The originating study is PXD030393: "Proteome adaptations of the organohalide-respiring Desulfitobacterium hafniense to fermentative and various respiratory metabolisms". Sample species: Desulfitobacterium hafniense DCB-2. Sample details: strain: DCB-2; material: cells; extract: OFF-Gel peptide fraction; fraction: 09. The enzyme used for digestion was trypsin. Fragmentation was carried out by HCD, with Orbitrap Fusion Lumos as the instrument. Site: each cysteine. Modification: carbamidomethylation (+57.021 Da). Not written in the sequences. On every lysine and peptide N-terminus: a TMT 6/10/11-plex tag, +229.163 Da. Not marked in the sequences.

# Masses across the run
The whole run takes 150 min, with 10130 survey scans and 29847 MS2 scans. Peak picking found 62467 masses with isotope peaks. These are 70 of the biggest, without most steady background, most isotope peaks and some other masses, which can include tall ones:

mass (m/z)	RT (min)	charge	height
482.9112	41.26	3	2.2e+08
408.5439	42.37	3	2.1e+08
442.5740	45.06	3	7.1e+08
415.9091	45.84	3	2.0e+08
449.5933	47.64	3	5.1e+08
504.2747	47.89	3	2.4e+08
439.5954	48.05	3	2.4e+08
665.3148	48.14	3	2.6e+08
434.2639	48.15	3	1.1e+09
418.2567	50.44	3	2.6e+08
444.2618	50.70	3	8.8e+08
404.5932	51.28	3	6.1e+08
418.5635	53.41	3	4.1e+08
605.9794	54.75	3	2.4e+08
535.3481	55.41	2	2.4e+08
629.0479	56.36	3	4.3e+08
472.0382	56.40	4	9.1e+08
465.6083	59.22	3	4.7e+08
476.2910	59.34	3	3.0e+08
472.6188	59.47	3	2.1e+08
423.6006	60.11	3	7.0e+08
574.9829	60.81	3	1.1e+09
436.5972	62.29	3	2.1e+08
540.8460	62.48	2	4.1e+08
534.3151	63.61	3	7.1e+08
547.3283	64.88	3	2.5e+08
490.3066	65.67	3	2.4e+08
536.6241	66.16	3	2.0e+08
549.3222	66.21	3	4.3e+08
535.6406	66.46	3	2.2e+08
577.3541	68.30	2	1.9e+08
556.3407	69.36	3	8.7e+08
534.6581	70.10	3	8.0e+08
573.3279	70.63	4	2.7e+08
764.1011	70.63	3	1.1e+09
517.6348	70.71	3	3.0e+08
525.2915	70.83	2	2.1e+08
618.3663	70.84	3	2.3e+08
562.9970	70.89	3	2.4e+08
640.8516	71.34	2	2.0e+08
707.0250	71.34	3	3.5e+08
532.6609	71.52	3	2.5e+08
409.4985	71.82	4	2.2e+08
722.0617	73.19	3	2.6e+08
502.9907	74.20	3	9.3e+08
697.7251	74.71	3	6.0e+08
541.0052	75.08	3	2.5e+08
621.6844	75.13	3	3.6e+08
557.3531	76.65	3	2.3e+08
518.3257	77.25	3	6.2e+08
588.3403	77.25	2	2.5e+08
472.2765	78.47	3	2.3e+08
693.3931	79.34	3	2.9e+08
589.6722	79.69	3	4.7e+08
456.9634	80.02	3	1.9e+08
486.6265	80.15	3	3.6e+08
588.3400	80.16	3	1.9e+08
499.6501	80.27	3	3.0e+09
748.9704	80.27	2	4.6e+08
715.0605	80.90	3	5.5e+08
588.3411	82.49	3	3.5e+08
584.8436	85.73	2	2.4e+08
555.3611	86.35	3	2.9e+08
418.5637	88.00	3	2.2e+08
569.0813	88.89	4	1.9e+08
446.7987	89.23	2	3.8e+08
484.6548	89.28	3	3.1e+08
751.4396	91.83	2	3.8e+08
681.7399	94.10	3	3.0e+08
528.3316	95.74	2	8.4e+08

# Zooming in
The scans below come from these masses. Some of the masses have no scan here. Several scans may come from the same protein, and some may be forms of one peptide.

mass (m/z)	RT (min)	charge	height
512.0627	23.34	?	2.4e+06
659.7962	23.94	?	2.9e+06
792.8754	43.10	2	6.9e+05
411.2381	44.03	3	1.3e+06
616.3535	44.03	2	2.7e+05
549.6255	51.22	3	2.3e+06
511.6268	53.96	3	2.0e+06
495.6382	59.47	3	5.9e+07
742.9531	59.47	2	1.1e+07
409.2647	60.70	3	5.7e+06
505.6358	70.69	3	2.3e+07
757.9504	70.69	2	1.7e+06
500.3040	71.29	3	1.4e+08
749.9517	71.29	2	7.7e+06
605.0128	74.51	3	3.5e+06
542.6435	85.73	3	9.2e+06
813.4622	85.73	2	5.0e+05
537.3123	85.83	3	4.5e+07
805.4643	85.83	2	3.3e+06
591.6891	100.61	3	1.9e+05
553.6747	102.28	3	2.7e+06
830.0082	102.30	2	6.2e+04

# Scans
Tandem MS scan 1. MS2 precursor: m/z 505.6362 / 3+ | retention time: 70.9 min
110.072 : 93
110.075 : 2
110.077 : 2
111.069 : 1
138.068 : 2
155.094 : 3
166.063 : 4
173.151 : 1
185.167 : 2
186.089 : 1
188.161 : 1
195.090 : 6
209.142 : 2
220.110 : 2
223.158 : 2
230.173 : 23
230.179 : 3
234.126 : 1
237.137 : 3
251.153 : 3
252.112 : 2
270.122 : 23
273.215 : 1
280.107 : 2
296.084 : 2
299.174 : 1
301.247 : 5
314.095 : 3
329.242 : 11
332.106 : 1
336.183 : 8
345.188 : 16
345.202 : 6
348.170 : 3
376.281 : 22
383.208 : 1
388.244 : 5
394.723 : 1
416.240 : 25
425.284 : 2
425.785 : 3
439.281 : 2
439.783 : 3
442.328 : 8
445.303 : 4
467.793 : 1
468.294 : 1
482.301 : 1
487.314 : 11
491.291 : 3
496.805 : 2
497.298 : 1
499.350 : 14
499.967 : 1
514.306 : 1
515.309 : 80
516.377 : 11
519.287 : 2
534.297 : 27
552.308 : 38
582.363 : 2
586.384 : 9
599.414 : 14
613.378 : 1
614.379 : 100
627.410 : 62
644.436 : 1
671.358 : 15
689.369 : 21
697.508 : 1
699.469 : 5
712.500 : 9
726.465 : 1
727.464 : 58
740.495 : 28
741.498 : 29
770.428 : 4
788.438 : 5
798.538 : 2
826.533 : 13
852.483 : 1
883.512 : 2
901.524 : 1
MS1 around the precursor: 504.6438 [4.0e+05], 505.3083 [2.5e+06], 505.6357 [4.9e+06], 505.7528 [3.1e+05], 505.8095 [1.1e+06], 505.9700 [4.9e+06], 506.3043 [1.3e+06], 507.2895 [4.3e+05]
Best candidate: DAVVLVH(+15.99)CK
Match probability: 90%
Peak annotations:
ion	m/z
b4	614.379
imm. H	110.072
b3	515.309
b5	727.464
b2	416.240
tag ion	230.173
y1	376.281
y3	689.369
y3^2	345.188
y3-H2O	671.358
b6	826.533
a3	487.314
a4	586.384
b1	345.202
a2	388.244
a5	699.469
y4	788.438
y4-H2O	770.428
internal-H(+15.99)C	314.095
a6	798.538
y2-NH3	519.287
y5	901.524
y4^2	394.723
b3-H2O	497.298

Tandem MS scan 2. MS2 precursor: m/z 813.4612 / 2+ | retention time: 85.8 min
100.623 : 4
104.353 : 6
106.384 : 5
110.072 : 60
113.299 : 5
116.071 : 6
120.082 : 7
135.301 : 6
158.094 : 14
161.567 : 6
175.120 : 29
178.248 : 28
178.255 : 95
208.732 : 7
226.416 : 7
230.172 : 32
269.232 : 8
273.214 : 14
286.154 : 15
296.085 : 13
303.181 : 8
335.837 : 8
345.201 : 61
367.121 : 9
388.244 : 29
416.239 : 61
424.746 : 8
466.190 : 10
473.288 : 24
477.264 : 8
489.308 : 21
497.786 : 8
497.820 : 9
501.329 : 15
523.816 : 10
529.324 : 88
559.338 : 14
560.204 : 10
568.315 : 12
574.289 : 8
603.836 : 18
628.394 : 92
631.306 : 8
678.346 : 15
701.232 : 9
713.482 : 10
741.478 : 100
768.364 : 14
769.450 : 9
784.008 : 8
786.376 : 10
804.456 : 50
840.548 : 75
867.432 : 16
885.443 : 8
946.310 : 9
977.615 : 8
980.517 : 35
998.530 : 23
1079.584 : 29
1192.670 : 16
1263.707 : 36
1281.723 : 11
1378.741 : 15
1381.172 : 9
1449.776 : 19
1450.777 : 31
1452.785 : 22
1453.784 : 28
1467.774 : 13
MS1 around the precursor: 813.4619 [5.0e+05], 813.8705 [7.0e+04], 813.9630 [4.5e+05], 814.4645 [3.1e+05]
Best candidate: DALVLVH(+15.99)CAVGAR
Match probability: 60%
Peak annotations:
ion	m/z
b5	741.478
b4	628.394
b3	529.324
b6	840.548
b2	416.239
b1	345.201
imm. H	110.072
precursor-H2O^2	804.456
tag ion	230.172
a2	388.244
y1	175.120
y5	473.288
y9	998.530
b9-H2O^2	603.836
a3	501.329
y3-NH3	286.154
y1-NH3	158.094
b8-H2O^2	568.315
y12	1281.723
a5	713.482
y7	786.376
y3	303.181
y8	885.443

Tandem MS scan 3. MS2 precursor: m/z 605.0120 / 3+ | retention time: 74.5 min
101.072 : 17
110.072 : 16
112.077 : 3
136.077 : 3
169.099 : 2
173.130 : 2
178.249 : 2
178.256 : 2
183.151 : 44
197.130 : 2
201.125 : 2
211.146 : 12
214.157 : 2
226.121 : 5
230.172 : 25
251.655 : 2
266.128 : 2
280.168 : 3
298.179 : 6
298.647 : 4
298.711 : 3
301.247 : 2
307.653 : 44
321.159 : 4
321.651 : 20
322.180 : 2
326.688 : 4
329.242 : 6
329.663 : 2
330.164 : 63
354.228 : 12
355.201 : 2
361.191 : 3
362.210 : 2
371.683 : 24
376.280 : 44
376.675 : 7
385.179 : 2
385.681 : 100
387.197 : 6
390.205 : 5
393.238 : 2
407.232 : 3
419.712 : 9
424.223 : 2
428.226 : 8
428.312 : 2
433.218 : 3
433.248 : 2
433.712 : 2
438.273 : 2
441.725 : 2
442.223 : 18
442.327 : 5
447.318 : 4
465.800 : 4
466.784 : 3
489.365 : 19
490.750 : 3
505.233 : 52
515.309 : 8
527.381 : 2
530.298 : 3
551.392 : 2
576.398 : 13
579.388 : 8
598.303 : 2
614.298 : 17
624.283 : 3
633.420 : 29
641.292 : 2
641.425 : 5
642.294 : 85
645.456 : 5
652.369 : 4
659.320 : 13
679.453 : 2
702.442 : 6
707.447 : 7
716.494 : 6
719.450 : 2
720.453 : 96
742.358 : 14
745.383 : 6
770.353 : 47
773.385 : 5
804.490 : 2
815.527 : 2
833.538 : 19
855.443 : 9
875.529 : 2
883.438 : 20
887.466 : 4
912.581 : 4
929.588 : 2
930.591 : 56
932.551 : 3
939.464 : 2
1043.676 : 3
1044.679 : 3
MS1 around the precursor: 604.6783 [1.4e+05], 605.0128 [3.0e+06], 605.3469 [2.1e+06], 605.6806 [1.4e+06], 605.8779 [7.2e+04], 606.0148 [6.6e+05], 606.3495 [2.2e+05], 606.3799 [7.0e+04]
Best candidate: CDHQLPISGSIK
Match probability: 99%
Peak annotations:
ion	m/z
b4^2	385.681
y5	720.453
b3	642.294
y7	930.591
b2	505.233
b4	770.353
internal-LP-CO	183.151
y1	376.280
y4	633.420
tag ion	230.172
b5	883.438
b3^2	321.651
y6	833.538
y2	489.365
b5^2	442.223
imm. Q	101.072
a3	614.298
imm. H	110.072
a4	742.358
y3	576.398
internal-LP	211.146
a5	855.443
b4-H2O^2	376.675
internal-PIS	298.179
y5-H2O	702.442
b1	390.205
y7-H2O	912.581
y7^2	465.800
b3-H2O	624.283
b5-H2O^2	433.218
b6^2	490.750
y8+i	1044.679
y8	1043.676
internal-PIS-H2O	280.168
internal-HQ	266.128
internal-IS	201.125
a1	362.210
internal-PISG	355.201
b5-NH3^2	433.712
y6-H2O	815.527
internal-IS-CO	173.130

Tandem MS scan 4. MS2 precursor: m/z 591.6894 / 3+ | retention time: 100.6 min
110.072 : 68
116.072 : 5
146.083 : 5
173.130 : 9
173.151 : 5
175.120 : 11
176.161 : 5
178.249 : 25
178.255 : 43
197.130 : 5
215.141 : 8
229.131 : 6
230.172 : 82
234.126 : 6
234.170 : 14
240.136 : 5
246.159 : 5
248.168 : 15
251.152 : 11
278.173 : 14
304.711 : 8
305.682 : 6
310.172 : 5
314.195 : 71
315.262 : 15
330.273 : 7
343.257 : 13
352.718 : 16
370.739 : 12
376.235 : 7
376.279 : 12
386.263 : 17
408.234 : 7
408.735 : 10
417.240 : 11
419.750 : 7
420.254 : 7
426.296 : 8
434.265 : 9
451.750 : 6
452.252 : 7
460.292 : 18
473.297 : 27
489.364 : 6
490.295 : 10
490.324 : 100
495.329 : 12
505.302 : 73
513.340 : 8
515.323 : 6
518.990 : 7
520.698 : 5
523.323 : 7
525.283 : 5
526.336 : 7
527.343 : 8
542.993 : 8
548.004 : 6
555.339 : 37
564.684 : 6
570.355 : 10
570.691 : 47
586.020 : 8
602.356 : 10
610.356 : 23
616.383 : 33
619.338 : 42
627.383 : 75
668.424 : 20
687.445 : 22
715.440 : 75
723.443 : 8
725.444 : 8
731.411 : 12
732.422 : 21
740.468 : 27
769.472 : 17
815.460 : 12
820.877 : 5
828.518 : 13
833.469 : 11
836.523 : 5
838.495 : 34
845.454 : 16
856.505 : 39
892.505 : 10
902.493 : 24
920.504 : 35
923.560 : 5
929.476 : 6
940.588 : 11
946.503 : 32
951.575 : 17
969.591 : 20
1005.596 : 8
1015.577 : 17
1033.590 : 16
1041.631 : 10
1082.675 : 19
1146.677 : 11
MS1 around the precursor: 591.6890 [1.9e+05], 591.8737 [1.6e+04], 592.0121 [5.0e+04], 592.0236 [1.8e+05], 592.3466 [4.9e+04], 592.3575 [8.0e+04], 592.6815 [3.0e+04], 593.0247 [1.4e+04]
Best candidate: LM(+15.99)EITSLLHKN
Match probability: 99%
Peak annotations:
ion	m/z
y2	490.324
tag ion	230.172
y3	627.383
y3^2	314.195
imm. H	110.072
b3	619.338
b6-CH4SO	856.505
b3-CH4SO	555.339
b6	920.504
y2-NH3	473.297
y4	740.468
b6-H2O	902.493
y3-NH3	610.356
b4	732.422
b7-CH4SO	969.591
b4-CH4SO	668.424
b8-CH4SO	1082.675
b7-H2O	1015.577
b5-CH4SO	769.472
b7	1033.590
a1	315.262
b1	343.257
b5-H2O	815.460
y4^2	370.739
y6	940.588
b8	1146.677
b5	833.469
precursor-CH4SO^3	570.355
b2	490.295
a6	892.505
y7	1041.631
b2-CH4SO	426.296
a7	1005.596
y4-NH3	723.443
y3-NH3^2	305.682
y5-NH3	836.523
y6-NH3	923.560
Probably mixed in: FGAPLITNDGVTIAR, charge 3, m/z 592.01; its peaks: y1 175.120, y2 246.159, b2 434.265, y4 460.292, b3 505.302, b4 602.356, y6 616.383, b5 715.440, y7 731.411, y8 845.454, y9 946.503

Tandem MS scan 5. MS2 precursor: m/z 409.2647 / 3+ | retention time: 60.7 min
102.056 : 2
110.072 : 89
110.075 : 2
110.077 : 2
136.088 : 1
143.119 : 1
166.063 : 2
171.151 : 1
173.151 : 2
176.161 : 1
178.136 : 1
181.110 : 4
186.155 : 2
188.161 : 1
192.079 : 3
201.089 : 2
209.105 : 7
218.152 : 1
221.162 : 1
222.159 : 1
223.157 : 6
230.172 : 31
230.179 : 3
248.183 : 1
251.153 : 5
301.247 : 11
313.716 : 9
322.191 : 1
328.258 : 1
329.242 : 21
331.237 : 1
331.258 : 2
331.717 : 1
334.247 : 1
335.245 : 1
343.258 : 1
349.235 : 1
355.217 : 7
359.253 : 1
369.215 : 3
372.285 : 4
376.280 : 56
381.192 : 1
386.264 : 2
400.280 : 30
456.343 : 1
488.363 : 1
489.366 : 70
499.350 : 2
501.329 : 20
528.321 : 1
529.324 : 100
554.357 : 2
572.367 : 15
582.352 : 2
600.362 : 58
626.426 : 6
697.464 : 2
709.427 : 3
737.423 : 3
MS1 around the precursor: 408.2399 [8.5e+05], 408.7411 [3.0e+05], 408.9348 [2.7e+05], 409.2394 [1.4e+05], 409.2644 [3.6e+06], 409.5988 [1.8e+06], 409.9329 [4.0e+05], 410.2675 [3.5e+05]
Best candidate: VAQ(+0.98)AHLK
Match probability: 99%
Peak annotations:
ion	m/z
b3	529.324
imm. H	110.072
y2	489.366
b4	600.362
y1	376.280
tag ion	230.172
b2	400.280
b1	329.242
a3	501.329
a4	572.367
a1	301.247
y3^2	313.716
internal-AH	209.105
internal-HL-CO	223.157
y3	626.426
internal-HL	251.153
internal-AH-CO	181.110
a2	372.285
b5	737.423
b5^2	369.215
a5	709.427
y4	697.464
internal-AQ(+0.98)	201.089
b4-H2O	582.352
y1-NH3	359.253
y4^2	349.235
internal-AHL	322.191

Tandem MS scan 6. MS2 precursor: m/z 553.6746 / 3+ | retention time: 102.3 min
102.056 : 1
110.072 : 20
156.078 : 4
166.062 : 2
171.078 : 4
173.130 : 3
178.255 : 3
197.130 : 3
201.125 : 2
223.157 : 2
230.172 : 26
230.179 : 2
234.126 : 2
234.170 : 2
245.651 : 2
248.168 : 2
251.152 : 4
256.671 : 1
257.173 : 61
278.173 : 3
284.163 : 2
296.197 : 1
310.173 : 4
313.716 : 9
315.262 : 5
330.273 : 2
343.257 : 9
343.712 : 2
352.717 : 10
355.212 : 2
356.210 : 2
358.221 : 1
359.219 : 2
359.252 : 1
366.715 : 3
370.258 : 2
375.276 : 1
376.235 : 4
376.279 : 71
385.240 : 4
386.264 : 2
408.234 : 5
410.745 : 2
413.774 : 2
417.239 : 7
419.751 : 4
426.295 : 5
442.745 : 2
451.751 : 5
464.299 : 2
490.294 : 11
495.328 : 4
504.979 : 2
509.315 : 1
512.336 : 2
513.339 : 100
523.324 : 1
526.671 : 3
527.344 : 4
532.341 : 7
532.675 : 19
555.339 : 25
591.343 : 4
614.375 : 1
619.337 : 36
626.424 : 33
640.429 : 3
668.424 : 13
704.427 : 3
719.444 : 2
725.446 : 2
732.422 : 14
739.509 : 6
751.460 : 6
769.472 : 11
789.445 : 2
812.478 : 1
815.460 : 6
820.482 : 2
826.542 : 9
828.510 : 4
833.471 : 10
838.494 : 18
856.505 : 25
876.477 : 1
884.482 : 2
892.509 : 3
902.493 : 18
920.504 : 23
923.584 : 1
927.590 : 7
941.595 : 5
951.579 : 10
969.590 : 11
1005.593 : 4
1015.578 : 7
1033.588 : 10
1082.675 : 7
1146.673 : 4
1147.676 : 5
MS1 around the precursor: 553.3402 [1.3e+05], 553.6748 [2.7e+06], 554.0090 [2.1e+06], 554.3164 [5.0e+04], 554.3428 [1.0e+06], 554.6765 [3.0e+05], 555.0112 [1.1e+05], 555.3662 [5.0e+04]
Against scan 4, the neutral mass is about 114.04 Da lighter. The peaks in common include that scan's b1, b2, b3, b4, b5, b6, b7 and b8. Shifted by that mass, divided by the ion's charge: that scan's y2 to 376.279 (y1 here), y3 to 513.339 (y2 here), y3^2 to 257.173 (y2^2 here), y4 to 626.424 (y3 here), y4^2 to 313.716 (y3^2 here).
Best candidate: LM(+15.99)EITSLLHK
Match probability: 99%
Peak annotations:
ion	m/z
y2	513.339
y1	376.279
y2^2	257.173
b3	619.337
y3	626.424
tag ion	230.172
b3-CH4SO	555.339
b6-CH4SO	856.505
b6	920.504
imm. H	110.072
b6-H2O	902.493
b4	732.422
b4-CH4SO	668.424
b7-CH4SO	969.590
b5-CH4SO	769.472
b2	490.294
b5	833.471
b7	1033.588
y3^2	313.716
y5	826.542
b1	343.257
precursor-CH4SO^3	532.341
b8-CH4SO	1082.675
y6	927.590
b7-H2O	1015.578
y4	739.509
b5-H2O	815.460
a1	315.262
b2-CH4SO	426.295
b8+i	1147.676
b8	1146.673
a3	591.343
internal-LH	251.152
y2-H2O	495.328
a7	1005.593
a6	892.509
a4	704.427
internal-SL-CO	173.130
y5^2	413.774
internal-LH-CO	223.157
y6^2	464.299
y4^2	370.258
internal-SL	201.125
imm. E	102.056
y1-NH3	359.252

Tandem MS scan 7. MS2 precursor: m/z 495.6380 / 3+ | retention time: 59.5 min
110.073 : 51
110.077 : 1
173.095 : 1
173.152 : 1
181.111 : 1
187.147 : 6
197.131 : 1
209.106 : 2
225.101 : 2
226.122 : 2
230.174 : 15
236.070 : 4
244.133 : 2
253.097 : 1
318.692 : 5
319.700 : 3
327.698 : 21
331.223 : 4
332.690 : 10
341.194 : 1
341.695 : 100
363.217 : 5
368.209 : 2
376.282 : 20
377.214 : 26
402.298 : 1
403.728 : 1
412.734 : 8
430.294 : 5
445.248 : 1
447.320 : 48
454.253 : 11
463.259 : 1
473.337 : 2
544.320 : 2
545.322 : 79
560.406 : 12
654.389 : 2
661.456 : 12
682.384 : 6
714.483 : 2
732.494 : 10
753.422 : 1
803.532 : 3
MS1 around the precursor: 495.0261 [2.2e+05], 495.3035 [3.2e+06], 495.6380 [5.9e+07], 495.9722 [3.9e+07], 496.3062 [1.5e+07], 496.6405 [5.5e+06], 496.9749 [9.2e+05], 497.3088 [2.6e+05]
Best candidate: TVDHAATIAK
Match probability: 99%
Peak annotations:
ion	m/z
b4^2	341.695
b3	545.322
imm. H	110.073
y2	447.320
b5^2	377.214
y1	376.282
tag ion	230.174
y4	661.456
y3	560.406
b7-H2O^2	454.253
y5	732.494
b4-H2O^2	332.690
b6^2	412.734
b4	682.384
b2	430.294
b1	331.223
y6	803.532
b5-H2O^2	368.209
internal-HA	209.106
internal-AAT-H2O	226.122
a4	654.389
internal-AAT	244.133
y5-H2O	714.483
internal-DH-CO	225.101
b5	753.422
b6-H2O^2	403.728
b7^2	463.259
internal-HA-CO	181.111
a2	402.298
internal-DH	253.097
internal-AT	173.095

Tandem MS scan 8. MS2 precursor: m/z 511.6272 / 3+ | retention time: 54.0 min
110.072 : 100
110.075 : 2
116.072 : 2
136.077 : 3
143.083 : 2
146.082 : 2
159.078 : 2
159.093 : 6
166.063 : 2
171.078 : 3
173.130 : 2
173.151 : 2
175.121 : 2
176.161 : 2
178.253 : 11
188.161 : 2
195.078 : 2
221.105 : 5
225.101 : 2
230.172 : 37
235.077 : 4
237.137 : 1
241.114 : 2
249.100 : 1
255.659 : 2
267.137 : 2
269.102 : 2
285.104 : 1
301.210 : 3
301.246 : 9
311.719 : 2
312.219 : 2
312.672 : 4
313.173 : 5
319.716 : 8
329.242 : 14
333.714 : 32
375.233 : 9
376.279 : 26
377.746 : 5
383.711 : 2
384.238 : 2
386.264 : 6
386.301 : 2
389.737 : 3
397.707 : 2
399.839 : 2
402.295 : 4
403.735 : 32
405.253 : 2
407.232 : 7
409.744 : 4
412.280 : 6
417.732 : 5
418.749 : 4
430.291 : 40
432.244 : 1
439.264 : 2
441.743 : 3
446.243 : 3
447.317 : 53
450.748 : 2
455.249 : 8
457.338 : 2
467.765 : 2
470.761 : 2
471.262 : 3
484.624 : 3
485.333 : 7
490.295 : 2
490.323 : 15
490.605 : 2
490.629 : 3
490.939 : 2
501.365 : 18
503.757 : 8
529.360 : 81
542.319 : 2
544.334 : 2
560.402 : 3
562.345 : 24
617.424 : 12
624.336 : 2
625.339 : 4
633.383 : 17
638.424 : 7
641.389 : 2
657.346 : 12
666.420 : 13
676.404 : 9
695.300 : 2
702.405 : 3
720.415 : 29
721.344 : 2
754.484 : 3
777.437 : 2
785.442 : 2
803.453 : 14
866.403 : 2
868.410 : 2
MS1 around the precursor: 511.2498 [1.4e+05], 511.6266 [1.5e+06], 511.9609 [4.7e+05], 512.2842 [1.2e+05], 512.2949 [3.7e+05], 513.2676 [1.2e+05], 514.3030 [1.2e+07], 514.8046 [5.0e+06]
Best candidate: VTVHM(+15.99)SADAK
Match probability: 99%
Peak annotations:
ion	m/z
imm. H	110.072
b3	529.360
y2	447.317
b2	430.291
tag ion	230.172
b4^2	333.714
y5	720.415
y1	376.279
y3	562.345
a3	501.365
y4	633.383
b1	329.242
y6-CH4SO	803.453
b4	666.420
a1	301.246
b5^2	407.232
a4	638.424
b2-H2O	412.280
internal-M(+15.99)S	235.077
a2	402.295
y5-H2O	702.405
b6-H2O^2	441.743
precursor-CH4SO^3+i	490.629
b6^2	450.748
internal-SA	159.078
precursor-CH4SO^3	490.295
y3-H2O	544.334
internal-VH	237.137
internal-HM(+15.99)	285.104

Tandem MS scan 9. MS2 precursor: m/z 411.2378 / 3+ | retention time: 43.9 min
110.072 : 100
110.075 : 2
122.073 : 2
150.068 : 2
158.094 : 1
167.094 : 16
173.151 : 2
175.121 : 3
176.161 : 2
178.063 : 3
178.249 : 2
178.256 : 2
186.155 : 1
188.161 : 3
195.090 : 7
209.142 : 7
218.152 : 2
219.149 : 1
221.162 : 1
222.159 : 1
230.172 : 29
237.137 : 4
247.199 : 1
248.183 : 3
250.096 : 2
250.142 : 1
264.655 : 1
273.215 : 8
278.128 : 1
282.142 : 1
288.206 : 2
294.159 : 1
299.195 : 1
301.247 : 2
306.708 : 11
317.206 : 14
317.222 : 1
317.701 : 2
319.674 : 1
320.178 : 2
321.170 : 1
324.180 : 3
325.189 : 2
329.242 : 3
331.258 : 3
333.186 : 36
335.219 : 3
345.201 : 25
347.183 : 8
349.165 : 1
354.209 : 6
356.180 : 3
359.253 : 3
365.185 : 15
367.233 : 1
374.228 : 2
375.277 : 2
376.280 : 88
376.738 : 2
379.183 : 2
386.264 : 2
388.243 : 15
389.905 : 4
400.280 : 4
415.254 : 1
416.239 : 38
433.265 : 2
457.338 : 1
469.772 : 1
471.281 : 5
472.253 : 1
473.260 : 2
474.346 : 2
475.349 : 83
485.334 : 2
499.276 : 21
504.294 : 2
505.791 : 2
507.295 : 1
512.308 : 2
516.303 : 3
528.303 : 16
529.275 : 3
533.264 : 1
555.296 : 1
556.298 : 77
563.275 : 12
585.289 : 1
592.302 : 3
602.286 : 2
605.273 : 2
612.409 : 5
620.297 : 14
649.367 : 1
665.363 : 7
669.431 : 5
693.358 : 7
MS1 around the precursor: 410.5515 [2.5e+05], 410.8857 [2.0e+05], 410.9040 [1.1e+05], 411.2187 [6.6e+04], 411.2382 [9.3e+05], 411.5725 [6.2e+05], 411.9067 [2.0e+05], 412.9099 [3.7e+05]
Best candidate: DAM(+15.99)GHVK
Match probability: 99%
Peak annotations:
ion	m/z
imm. H	110.072
y1	376.280
y2	475.349
b4-CH4SO	556.298
b2	416.239
tag ion	230.172
b1	345.201
b3-CH4SO	499.276
internal-GH-CO	167.094
a2	388.243
a1	317.206
b4	620.297
b3	563.275
y3^2	306.708
b5-CH4SO	693.358
internal-HV-CO	209.142
internal-GH	195.090
y4	669.431
y3	612.409
precursor-CH4SO^3	389.905
internal-HV	237.137
a4	592.302
y1-NH3	359.253
y4^2	335.219
b4-H2O	602.286
b5^2	379.183
y2-H2O	457.338
internal-GHV	294.159

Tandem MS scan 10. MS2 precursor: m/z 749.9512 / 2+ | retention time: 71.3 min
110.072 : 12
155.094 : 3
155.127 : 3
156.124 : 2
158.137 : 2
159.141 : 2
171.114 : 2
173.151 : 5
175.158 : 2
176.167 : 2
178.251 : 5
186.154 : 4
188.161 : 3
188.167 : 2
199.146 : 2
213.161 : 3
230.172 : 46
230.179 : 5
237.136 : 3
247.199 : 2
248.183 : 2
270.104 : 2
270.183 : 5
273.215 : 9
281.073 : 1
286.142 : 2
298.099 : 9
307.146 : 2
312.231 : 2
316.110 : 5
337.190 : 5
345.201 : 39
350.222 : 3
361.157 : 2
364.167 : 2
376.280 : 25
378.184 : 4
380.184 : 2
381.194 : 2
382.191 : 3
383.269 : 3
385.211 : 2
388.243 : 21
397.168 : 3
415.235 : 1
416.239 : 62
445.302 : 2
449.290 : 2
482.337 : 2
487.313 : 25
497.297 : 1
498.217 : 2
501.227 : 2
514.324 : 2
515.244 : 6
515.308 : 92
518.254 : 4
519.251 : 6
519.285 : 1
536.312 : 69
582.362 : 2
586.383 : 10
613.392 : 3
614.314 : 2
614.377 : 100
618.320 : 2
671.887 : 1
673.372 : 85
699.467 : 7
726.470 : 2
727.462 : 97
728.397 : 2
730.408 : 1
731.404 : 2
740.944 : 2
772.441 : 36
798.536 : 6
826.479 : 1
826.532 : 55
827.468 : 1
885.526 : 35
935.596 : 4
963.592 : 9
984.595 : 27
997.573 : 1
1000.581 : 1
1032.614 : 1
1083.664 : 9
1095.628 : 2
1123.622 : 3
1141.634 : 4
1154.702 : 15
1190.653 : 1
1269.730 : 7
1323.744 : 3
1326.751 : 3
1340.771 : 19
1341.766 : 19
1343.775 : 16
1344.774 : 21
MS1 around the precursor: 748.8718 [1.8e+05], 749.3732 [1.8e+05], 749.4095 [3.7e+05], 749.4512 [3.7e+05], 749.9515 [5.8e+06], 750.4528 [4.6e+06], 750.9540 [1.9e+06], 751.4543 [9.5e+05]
Against scan 1, the neutral mass is about 16.00 Da lighter. Recurring here: that scan's b1, b2, b3, b4, b5, b6 and y1. Shifted by that mass: scan 1's y3 to 673.372, y4 to 772.441, y5 to 885.526.
Best candidate: DAVVLVHCK
Match probability: 99%
Peak annotations:
ion	m/z
b4	614.377
b5	727.462
b3	515.308
y3	673.372
y2	536.312
b2	416.239
b6	826.532
tag ion	230.172
b1	345.201
y4	772.441
y5	885.526
y6	984.595
y1	376.280
a3	487.313
a2	388.243
y8	1154.702
imm. H	110.072
a4	586.383
internal-HC	298.099
b7	963.592
y7	1083.664
a5	699.467
a6	798.536
internal-AVV	270.183
a7	935.596
internal-VH	237.136
internal-LVH	350.222
internal-AVVL	383.269
b8	1123.622
internal-VL	213.161
internal-VHC	397.168
internal-HC-CO	270.104
precursor-H2O^2	740.944
a8	1095.628
internal-VLVH	449.290
internal-VVL	312.231
internal-AV	171.114
internal-VV	199.146
y2-NH3	519.285
b3-H2O	497.297

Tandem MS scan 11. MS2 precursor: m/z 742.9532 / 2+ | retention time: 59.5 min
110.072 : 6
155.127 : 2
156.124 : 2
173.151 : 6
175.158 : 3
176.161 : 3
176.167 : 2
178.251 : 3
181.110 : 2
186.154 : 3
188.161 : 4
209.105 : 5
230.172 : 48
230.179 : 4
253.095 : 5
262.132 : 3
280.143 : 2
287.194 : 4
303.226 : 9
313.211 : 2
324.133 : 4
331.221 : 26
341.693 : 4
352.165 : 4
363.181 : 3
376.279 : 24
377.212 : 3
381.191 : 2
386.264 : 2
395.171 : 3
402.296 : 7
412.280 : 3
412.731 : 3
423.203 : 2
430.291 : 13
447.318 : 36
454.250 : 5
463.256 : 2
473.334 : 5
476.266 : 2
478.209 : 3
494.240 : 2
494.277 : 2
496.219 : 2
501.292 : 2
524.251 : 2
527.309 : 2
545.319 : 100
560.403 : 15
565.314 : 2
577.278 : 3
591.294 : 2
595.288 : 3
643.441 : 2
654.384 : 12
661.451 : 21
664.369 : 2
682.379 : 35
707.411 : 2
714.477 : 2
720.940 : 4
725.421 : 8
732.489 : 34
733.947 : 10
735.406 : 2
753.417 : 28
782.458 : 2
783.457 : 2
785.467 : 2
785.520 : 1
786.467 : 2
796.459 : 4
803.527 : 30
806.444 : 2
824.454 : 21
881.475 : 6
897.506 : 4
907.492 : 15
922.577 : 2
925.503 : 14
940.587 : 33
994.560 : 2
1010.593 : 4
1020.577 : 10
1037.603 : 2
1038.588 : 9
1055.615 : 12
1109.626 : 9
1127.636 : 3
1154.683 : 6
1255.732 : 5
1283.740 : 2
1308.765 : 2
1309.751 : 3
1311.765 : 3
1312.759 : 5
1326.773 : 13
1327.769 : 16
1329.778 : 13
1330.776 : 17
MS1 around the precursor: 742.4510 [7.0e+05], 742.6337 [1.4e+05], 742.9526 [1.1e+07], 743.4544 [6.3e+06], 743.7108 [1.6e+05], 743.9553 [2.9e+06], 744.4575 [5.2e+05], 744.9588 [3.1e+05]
Same neutral mass as scan 7, at another charge and at about the same time. Shared peaks include scan 7's b6^2, b7^2, y1, y2, y3, y4, y5 and y6.
Best candidate: TVDHAATIAK
Match probability: 99%
Peak annotations:
ion	m/z
b3	545.319
tag ion	230.172
y2	447.318
b4	682.379
y5	732.489
y7	940.587
y6	803.527
b5	753.417
b1	331.221
y1	376.279
b6	824.454
y4	661.451
b7-H2O	907.492
y3	560.403
b7	925.503
b2	430.291
y8	1055.615
a4	654.384
b8-H2O	1020.577
precursor-H2O^2	733.947
b8	1038.588
a1	303.226
b9	1109.626
a5	725.421
a2	402.296
y9	1154.683
imm. H	110.072
internal-DH	253.095
b7-H2O^2	454.250
internal-HA	209.105
internal-DHA	324.133
a8	1010.593
internal-VDH	352.165
a7	897.506
a6	796.459
b5^2	377.212
b6^2	412.731
internal-DHAA	395.171
b2-H2O	412.280
b5-H2O	735.406
internal-VDHA	423.203
b3-H2O	527.309
y5-H2O	714.477
internal-HAAT	381.191
internal-HA-CO	181.110
internal-HAA	280.143
y7-H2O	922.577
b6-H2O	806.444
b4-H2O	664.369
b7^2	463.256
y4-H2O	643.441
y8-H2O	1037.603
y6-H2O	785.520

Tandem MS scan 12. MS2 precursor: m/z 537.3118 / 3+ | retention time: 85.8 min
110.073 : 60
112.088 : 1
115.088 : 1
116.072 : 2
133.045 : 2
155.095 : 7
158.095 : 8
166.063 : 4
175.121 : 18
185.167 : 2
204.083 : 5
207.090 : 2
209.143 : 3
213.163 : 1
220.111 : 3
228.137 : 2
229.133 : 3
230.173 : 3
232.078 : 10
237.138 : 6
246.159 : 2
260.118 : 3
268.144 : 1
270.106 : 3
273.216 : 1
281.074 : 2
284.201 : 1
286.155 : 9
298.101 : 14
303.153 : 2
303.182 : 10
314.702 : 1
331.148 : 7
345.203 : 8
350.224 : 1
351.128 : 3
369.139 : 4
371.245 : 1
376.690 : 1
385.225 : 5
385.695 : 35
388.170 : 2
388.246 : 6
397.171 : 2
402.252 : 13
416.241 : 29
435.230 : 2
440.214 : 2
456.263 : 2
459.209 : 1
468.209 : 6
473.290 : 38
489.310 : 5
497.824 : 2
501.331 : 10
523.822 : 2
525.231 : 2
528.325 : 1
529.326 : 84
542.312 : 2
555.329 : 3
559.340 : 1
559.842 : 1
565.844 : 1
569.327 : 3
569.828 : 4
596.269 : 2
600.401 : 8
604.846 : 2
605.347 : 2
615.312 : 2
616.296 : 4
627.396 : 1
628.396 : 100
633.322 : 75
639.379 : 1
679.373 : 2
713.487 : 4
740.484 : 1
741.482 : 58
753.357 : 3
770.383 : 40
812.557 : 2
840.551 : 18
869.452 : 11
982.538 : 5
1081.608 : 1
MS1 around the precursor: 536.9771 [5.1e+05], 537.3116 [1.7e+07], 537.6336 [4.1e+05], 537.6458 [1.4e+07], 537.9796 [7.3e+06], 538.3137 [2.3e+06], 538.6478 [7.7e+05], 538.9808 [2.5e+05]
Best candidate: DALVLVHCAVGAR
Match probability: 99%
Peak annotations:
ion	m/z
b4	628.396
b3	529.326
y6	633.322
imm. H	110.073
b5	741.482
y7	770.383
y5	473.290
y7^2	385.695
b2	416.241
y1	175.121
b6	840.551
internal-HC	298.101
y4	402.252
y8	869.452
a3	501.331
internal-CA	232.078
y3	303.182
y3-NH3	286.155
a4	600.401
b1	345.203
y1-NH3	158.095
internal-CAV	331.148
internal-VH	237.138
a2	388.246
internal-VHCA	468.209
y9	982.538
y4-NH3	385.225
internal-CA-CO	204.083
b7^2	489.310
y6-NH3	616.296
internal-HCA	369.139
a5	713.487
b8^2+i	569.828
y7-NH3	753.357
b8^2	569.327
y2-NH3	229.133
internal-HC-CO	270.106
internal-VH-CO	209.143
tag ion	230.173
y8^2	435.230
imm. C(cam)	133.045
internal-VHC	397.171
internal-LV-CO	185.167
b9^2+i	605.347
internal-AVG	228.137
y5-NH3	456.263
internal-CAVG	388.170
a6	812.557
y2	246.159
b9^2	604.846
y10	1081.608
internal-LVH	350.224
internal-LV	213.163
imm. R-NH3	112.088
internal-ALV	284.201

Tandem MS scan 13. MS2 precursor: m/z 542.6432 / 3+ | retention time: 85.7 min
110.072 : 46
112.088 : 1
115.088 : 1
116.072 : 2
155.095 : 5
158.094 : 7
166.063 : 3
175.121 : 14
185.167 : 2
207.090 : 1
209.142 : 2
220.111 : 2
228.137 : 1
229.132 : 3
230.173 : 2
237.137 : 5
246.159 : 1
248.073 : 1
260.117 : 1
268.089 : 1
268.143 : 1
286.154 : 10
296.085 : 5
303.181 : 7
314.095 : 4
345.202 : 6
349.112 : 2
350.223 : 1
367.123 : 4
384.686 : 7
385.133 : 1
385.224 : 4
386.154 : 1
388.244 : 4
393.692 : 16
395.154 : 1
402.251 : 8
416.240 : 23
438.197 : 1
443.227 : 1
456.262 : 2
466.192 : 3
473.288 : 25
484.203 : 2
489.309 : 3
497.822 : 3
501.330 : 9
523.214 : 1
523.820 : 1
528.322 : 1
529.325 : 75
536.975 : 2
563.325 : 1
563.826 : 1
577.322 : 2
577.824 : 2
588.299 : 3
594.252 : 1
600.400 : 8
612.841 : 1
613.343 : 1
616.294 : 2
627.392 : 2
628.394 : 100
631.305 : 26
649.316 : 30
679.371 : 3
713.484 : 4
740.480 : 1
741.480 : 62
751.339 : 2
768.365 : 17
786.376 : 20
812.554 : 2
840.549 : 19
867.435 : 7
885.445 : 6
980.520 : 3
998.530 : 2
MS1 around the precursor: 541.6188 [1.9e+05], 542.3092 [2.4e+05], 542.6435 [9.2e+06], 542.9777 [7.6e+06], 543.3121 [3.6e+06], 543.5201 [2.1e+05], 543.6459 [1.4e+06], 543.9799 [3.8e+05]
Against scan 12, this peptide measures about 15.99 Da heavier. The peaks in common include scan 12's b4, b5, b6, y1, y2, y3, y4 and y5. Shifted by that mass, divided by the ion's charge: that scan's b8^2 to 577.322, b9^2 to 612.841, y7 to 786.376, y7^2 to 393.692, y8 to 885.445.
Best candidate: DALVLVH(+15.99)CAVGAR
Match probability: 75%
Peak annotations:
ion	m/z
b4	628.394
b3	529.325
b5	741.480
imm. H	110.072
y5	473.288
b2	416.240
y7	786.376
b6	840.549
y7^2	393.692
y1	175.121
y3-NH3	286.154
a3	501.330
y4	402.251
a4	600.400
y1-NH3	158.094
y3	303.181
b1	345.202
y8	885.445
a5	713.484
a2	388.244
internal-H(+15.99)C	314.095
y4-NH3	385.224
y2-NH3	229.132
y9	998.530
b8^2+i	577.824
a6	812.554
b8^2	577.322
y6-NH3	616.294
tag ion	230.173
internal-VH(+15.99)CA	484.203
y5-NH3	456.262
internal-AVG	228.137
y8^2	443.227
b9^2+i	613.343
internal-H(+15.99)CA	385.133
b9^2	612.841
y2	246.159
imm. R-NH3	112.088

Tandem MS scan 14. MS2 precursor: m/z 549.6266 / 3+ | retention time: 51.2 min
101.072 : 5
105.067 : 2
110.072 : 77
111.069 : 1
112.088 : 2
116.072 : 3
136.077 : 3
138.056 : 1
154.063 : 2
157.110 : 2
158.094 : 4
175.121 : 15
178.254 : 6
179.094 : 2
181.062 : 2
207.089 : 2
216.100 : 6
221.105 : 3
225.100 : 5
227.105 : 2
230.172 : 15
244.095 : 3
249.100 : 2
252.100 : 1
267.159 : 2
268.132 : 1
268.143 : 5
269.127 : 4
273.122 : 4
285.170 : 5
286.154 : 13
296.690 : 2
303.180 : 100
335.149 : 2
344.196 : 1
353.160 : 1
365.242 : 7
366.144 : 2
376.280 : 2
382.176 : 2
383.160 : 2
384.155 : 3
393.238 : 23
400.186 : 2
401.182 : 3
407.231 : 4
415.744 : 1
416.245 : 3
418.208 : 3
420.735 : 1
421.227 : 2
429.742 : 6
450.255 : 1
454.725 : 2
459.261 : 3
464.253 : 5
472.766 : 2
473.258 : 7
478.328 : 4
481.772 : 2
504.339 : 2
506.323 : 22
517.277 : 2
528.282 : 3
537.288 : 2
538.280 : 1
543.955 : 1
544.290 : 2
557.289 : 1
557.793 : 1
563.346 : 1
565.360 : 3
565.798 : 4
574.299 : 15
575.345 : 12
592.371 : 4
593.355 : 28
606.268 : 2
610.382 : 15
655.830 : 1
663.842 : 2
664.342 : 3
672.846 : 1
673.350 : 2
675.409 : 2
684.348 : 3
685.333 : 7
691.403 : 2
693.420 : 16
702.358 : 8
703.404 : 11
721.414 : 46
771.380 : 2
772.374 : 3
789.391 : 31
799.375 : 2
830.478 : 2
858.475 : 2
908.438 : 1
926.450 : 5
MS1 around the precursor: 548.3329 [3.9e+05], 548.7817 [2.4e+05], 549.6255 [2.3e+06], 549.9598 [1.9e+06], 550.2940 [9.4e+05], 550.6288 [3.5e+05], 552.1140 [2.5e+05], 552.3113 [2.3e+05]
Best candidate: YLSQHSQGVDQR
Match probability: 99%
Peak annotations:
ion	m/z
y2	303.180
imm. H	110.072
b4	721.414
y7	789.391
b3	593.355
b1	393.238
b2	506.323
a4	693.420
tag ion	230.172
y5	574.299
y1	175.121
y2-NH3	286.154
b3-H2O	575.345
b4-H2O	703.404
y6	702.358
b6^2	473.258
y6-NH3	685.333
a1	365.242
internal-SQ	216.100
b5^2	429.742
b6-H2O^2	464.253
imm. Q	101.072
y2-H2O	285.170
internal-HS	225.100
y8	926.450
a2	478.328
internal-SQG	273.122
b8^2	565.798
y1-NH3	158.094
a3	565.360
internal-DQ	244.095
y3	418.208
imm. Y	136.077
y6-H2O	684.348
y3-NH3	401.182
b7-H2O^2	528.282
b10-H2O^2+i	664.342
y7-H2O	771.380
imm. R-NH3	112.088
b5	858.475
y4	517.277
a5	830.478
b5-NH3^2	421.227
b10^2+i	673.350
y1-H2O	157.110
internal-SQH-H2O	335.149
b10-H2O^2	663.842
b7^2	537.288
internal-QGVD	400.186
y8-H2O^2	454.725
internal-HS-H2O	207.089
b8-NH3^2+i	557.793
b10^2	672.846
internal-SQH	353.160
b5-H2O^2	420.735
b8-NH3^2	557.289
y8-H2O	908.438

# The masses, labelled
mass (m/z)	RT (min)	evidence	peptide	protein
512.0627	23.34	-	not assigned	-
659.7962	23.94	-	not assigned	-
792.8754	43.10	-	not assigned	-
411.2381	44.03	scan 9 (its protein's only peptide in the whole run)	DAM(+15.99)GHVK	histidine kinase (B8FXT8) (rests on one peptide)
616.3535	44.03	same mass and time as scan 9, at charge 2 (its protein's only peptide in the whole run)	DAM(+15.99)GHVK	histidine kinase (B8FXT8) (rests on one peptide)
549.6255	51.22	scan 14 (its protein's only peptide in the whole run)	YLSQHSQGVDQR	Uncharacterized protein (B8FVU7) (rests on one peptide)
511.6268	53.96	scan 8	VTVHM(+15.99)SADAK	dsdA
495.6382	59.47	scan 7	TVDHAATIAK	Rhodanese domain protein (B8FP40)
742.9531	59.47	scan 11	TVDHAATIAK	Rhodanese domain protein (B8FP40)
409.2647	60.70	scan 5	VAQ(+0.98)AHLK	Rhodanese domain protein (B8FP40)
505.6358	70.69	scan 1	DAVVLVH(+15.99)CK	Rhodanese domain protein (B8FP40)
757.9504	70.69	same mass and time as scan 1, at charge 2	DAVVLVH(+15.99)CK	Rhodanese domain protein (B8FP40)
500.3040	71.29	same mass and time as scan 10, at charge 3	DAVVLVHCK	Rhodanese domain protein (B8FP40)
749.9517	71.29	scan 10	DAVVLVHCK	Rhodanese domain protein (B8FP40)
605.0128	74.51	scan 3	CDHQLPISGSIK	dsdA
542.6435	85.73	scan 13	DALVLVH(+15.99)CAVGAR (uncertain)	Rhodanese domain protein (B8FP40), if the peptide is right
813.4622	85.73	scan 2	DALVLVH(+15.99)CAVGAR (uncertain)	Rhodanese domain protein (B8FP40), if the peptide is right
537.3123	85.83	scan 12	DALVLVHCAVGAR	Rhodanese domain protein (B8FP40)
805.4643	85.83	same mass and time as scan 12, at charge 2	DALVLVHCAVGAR	Rhodanese domain protein (B8FP40)
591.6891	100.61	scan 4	LM(+15.99)EITSLLHKN	PRC-barrel domain-containing protein (B8G023)
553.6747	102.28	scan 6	LM(+15.99)EITSLLHK	PRC-barrel domain-containing protein (B8G023)
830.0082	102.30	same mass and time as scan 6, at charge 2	LM(+15.99)EITSLLHK	PRC-barrel domain-containing protein (B8G023)

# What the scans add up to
- Scans 1, 5, 7, 10, 11 and 12: 4 peptides of Rhodanese domain protein (Dhaf_1513, B8FP40). These scans cover residues 133-141, 234-243, 252-264 and 267-273 of its 298 residues. Scans 2 and 13 may belong here too.
- Scans 3 and 8: 2 peptides of Probable D-serine dehydratase (dsdA, Q24WR0). These scans cover residues 107-118 and 186-195 of its 444 residues.
- Scans 4 and 6: 2 peptides of PRC-barrel domain-containing protein (Dhaf_3061, B8G023). These scans cover residues 258-268 of its 268 residues.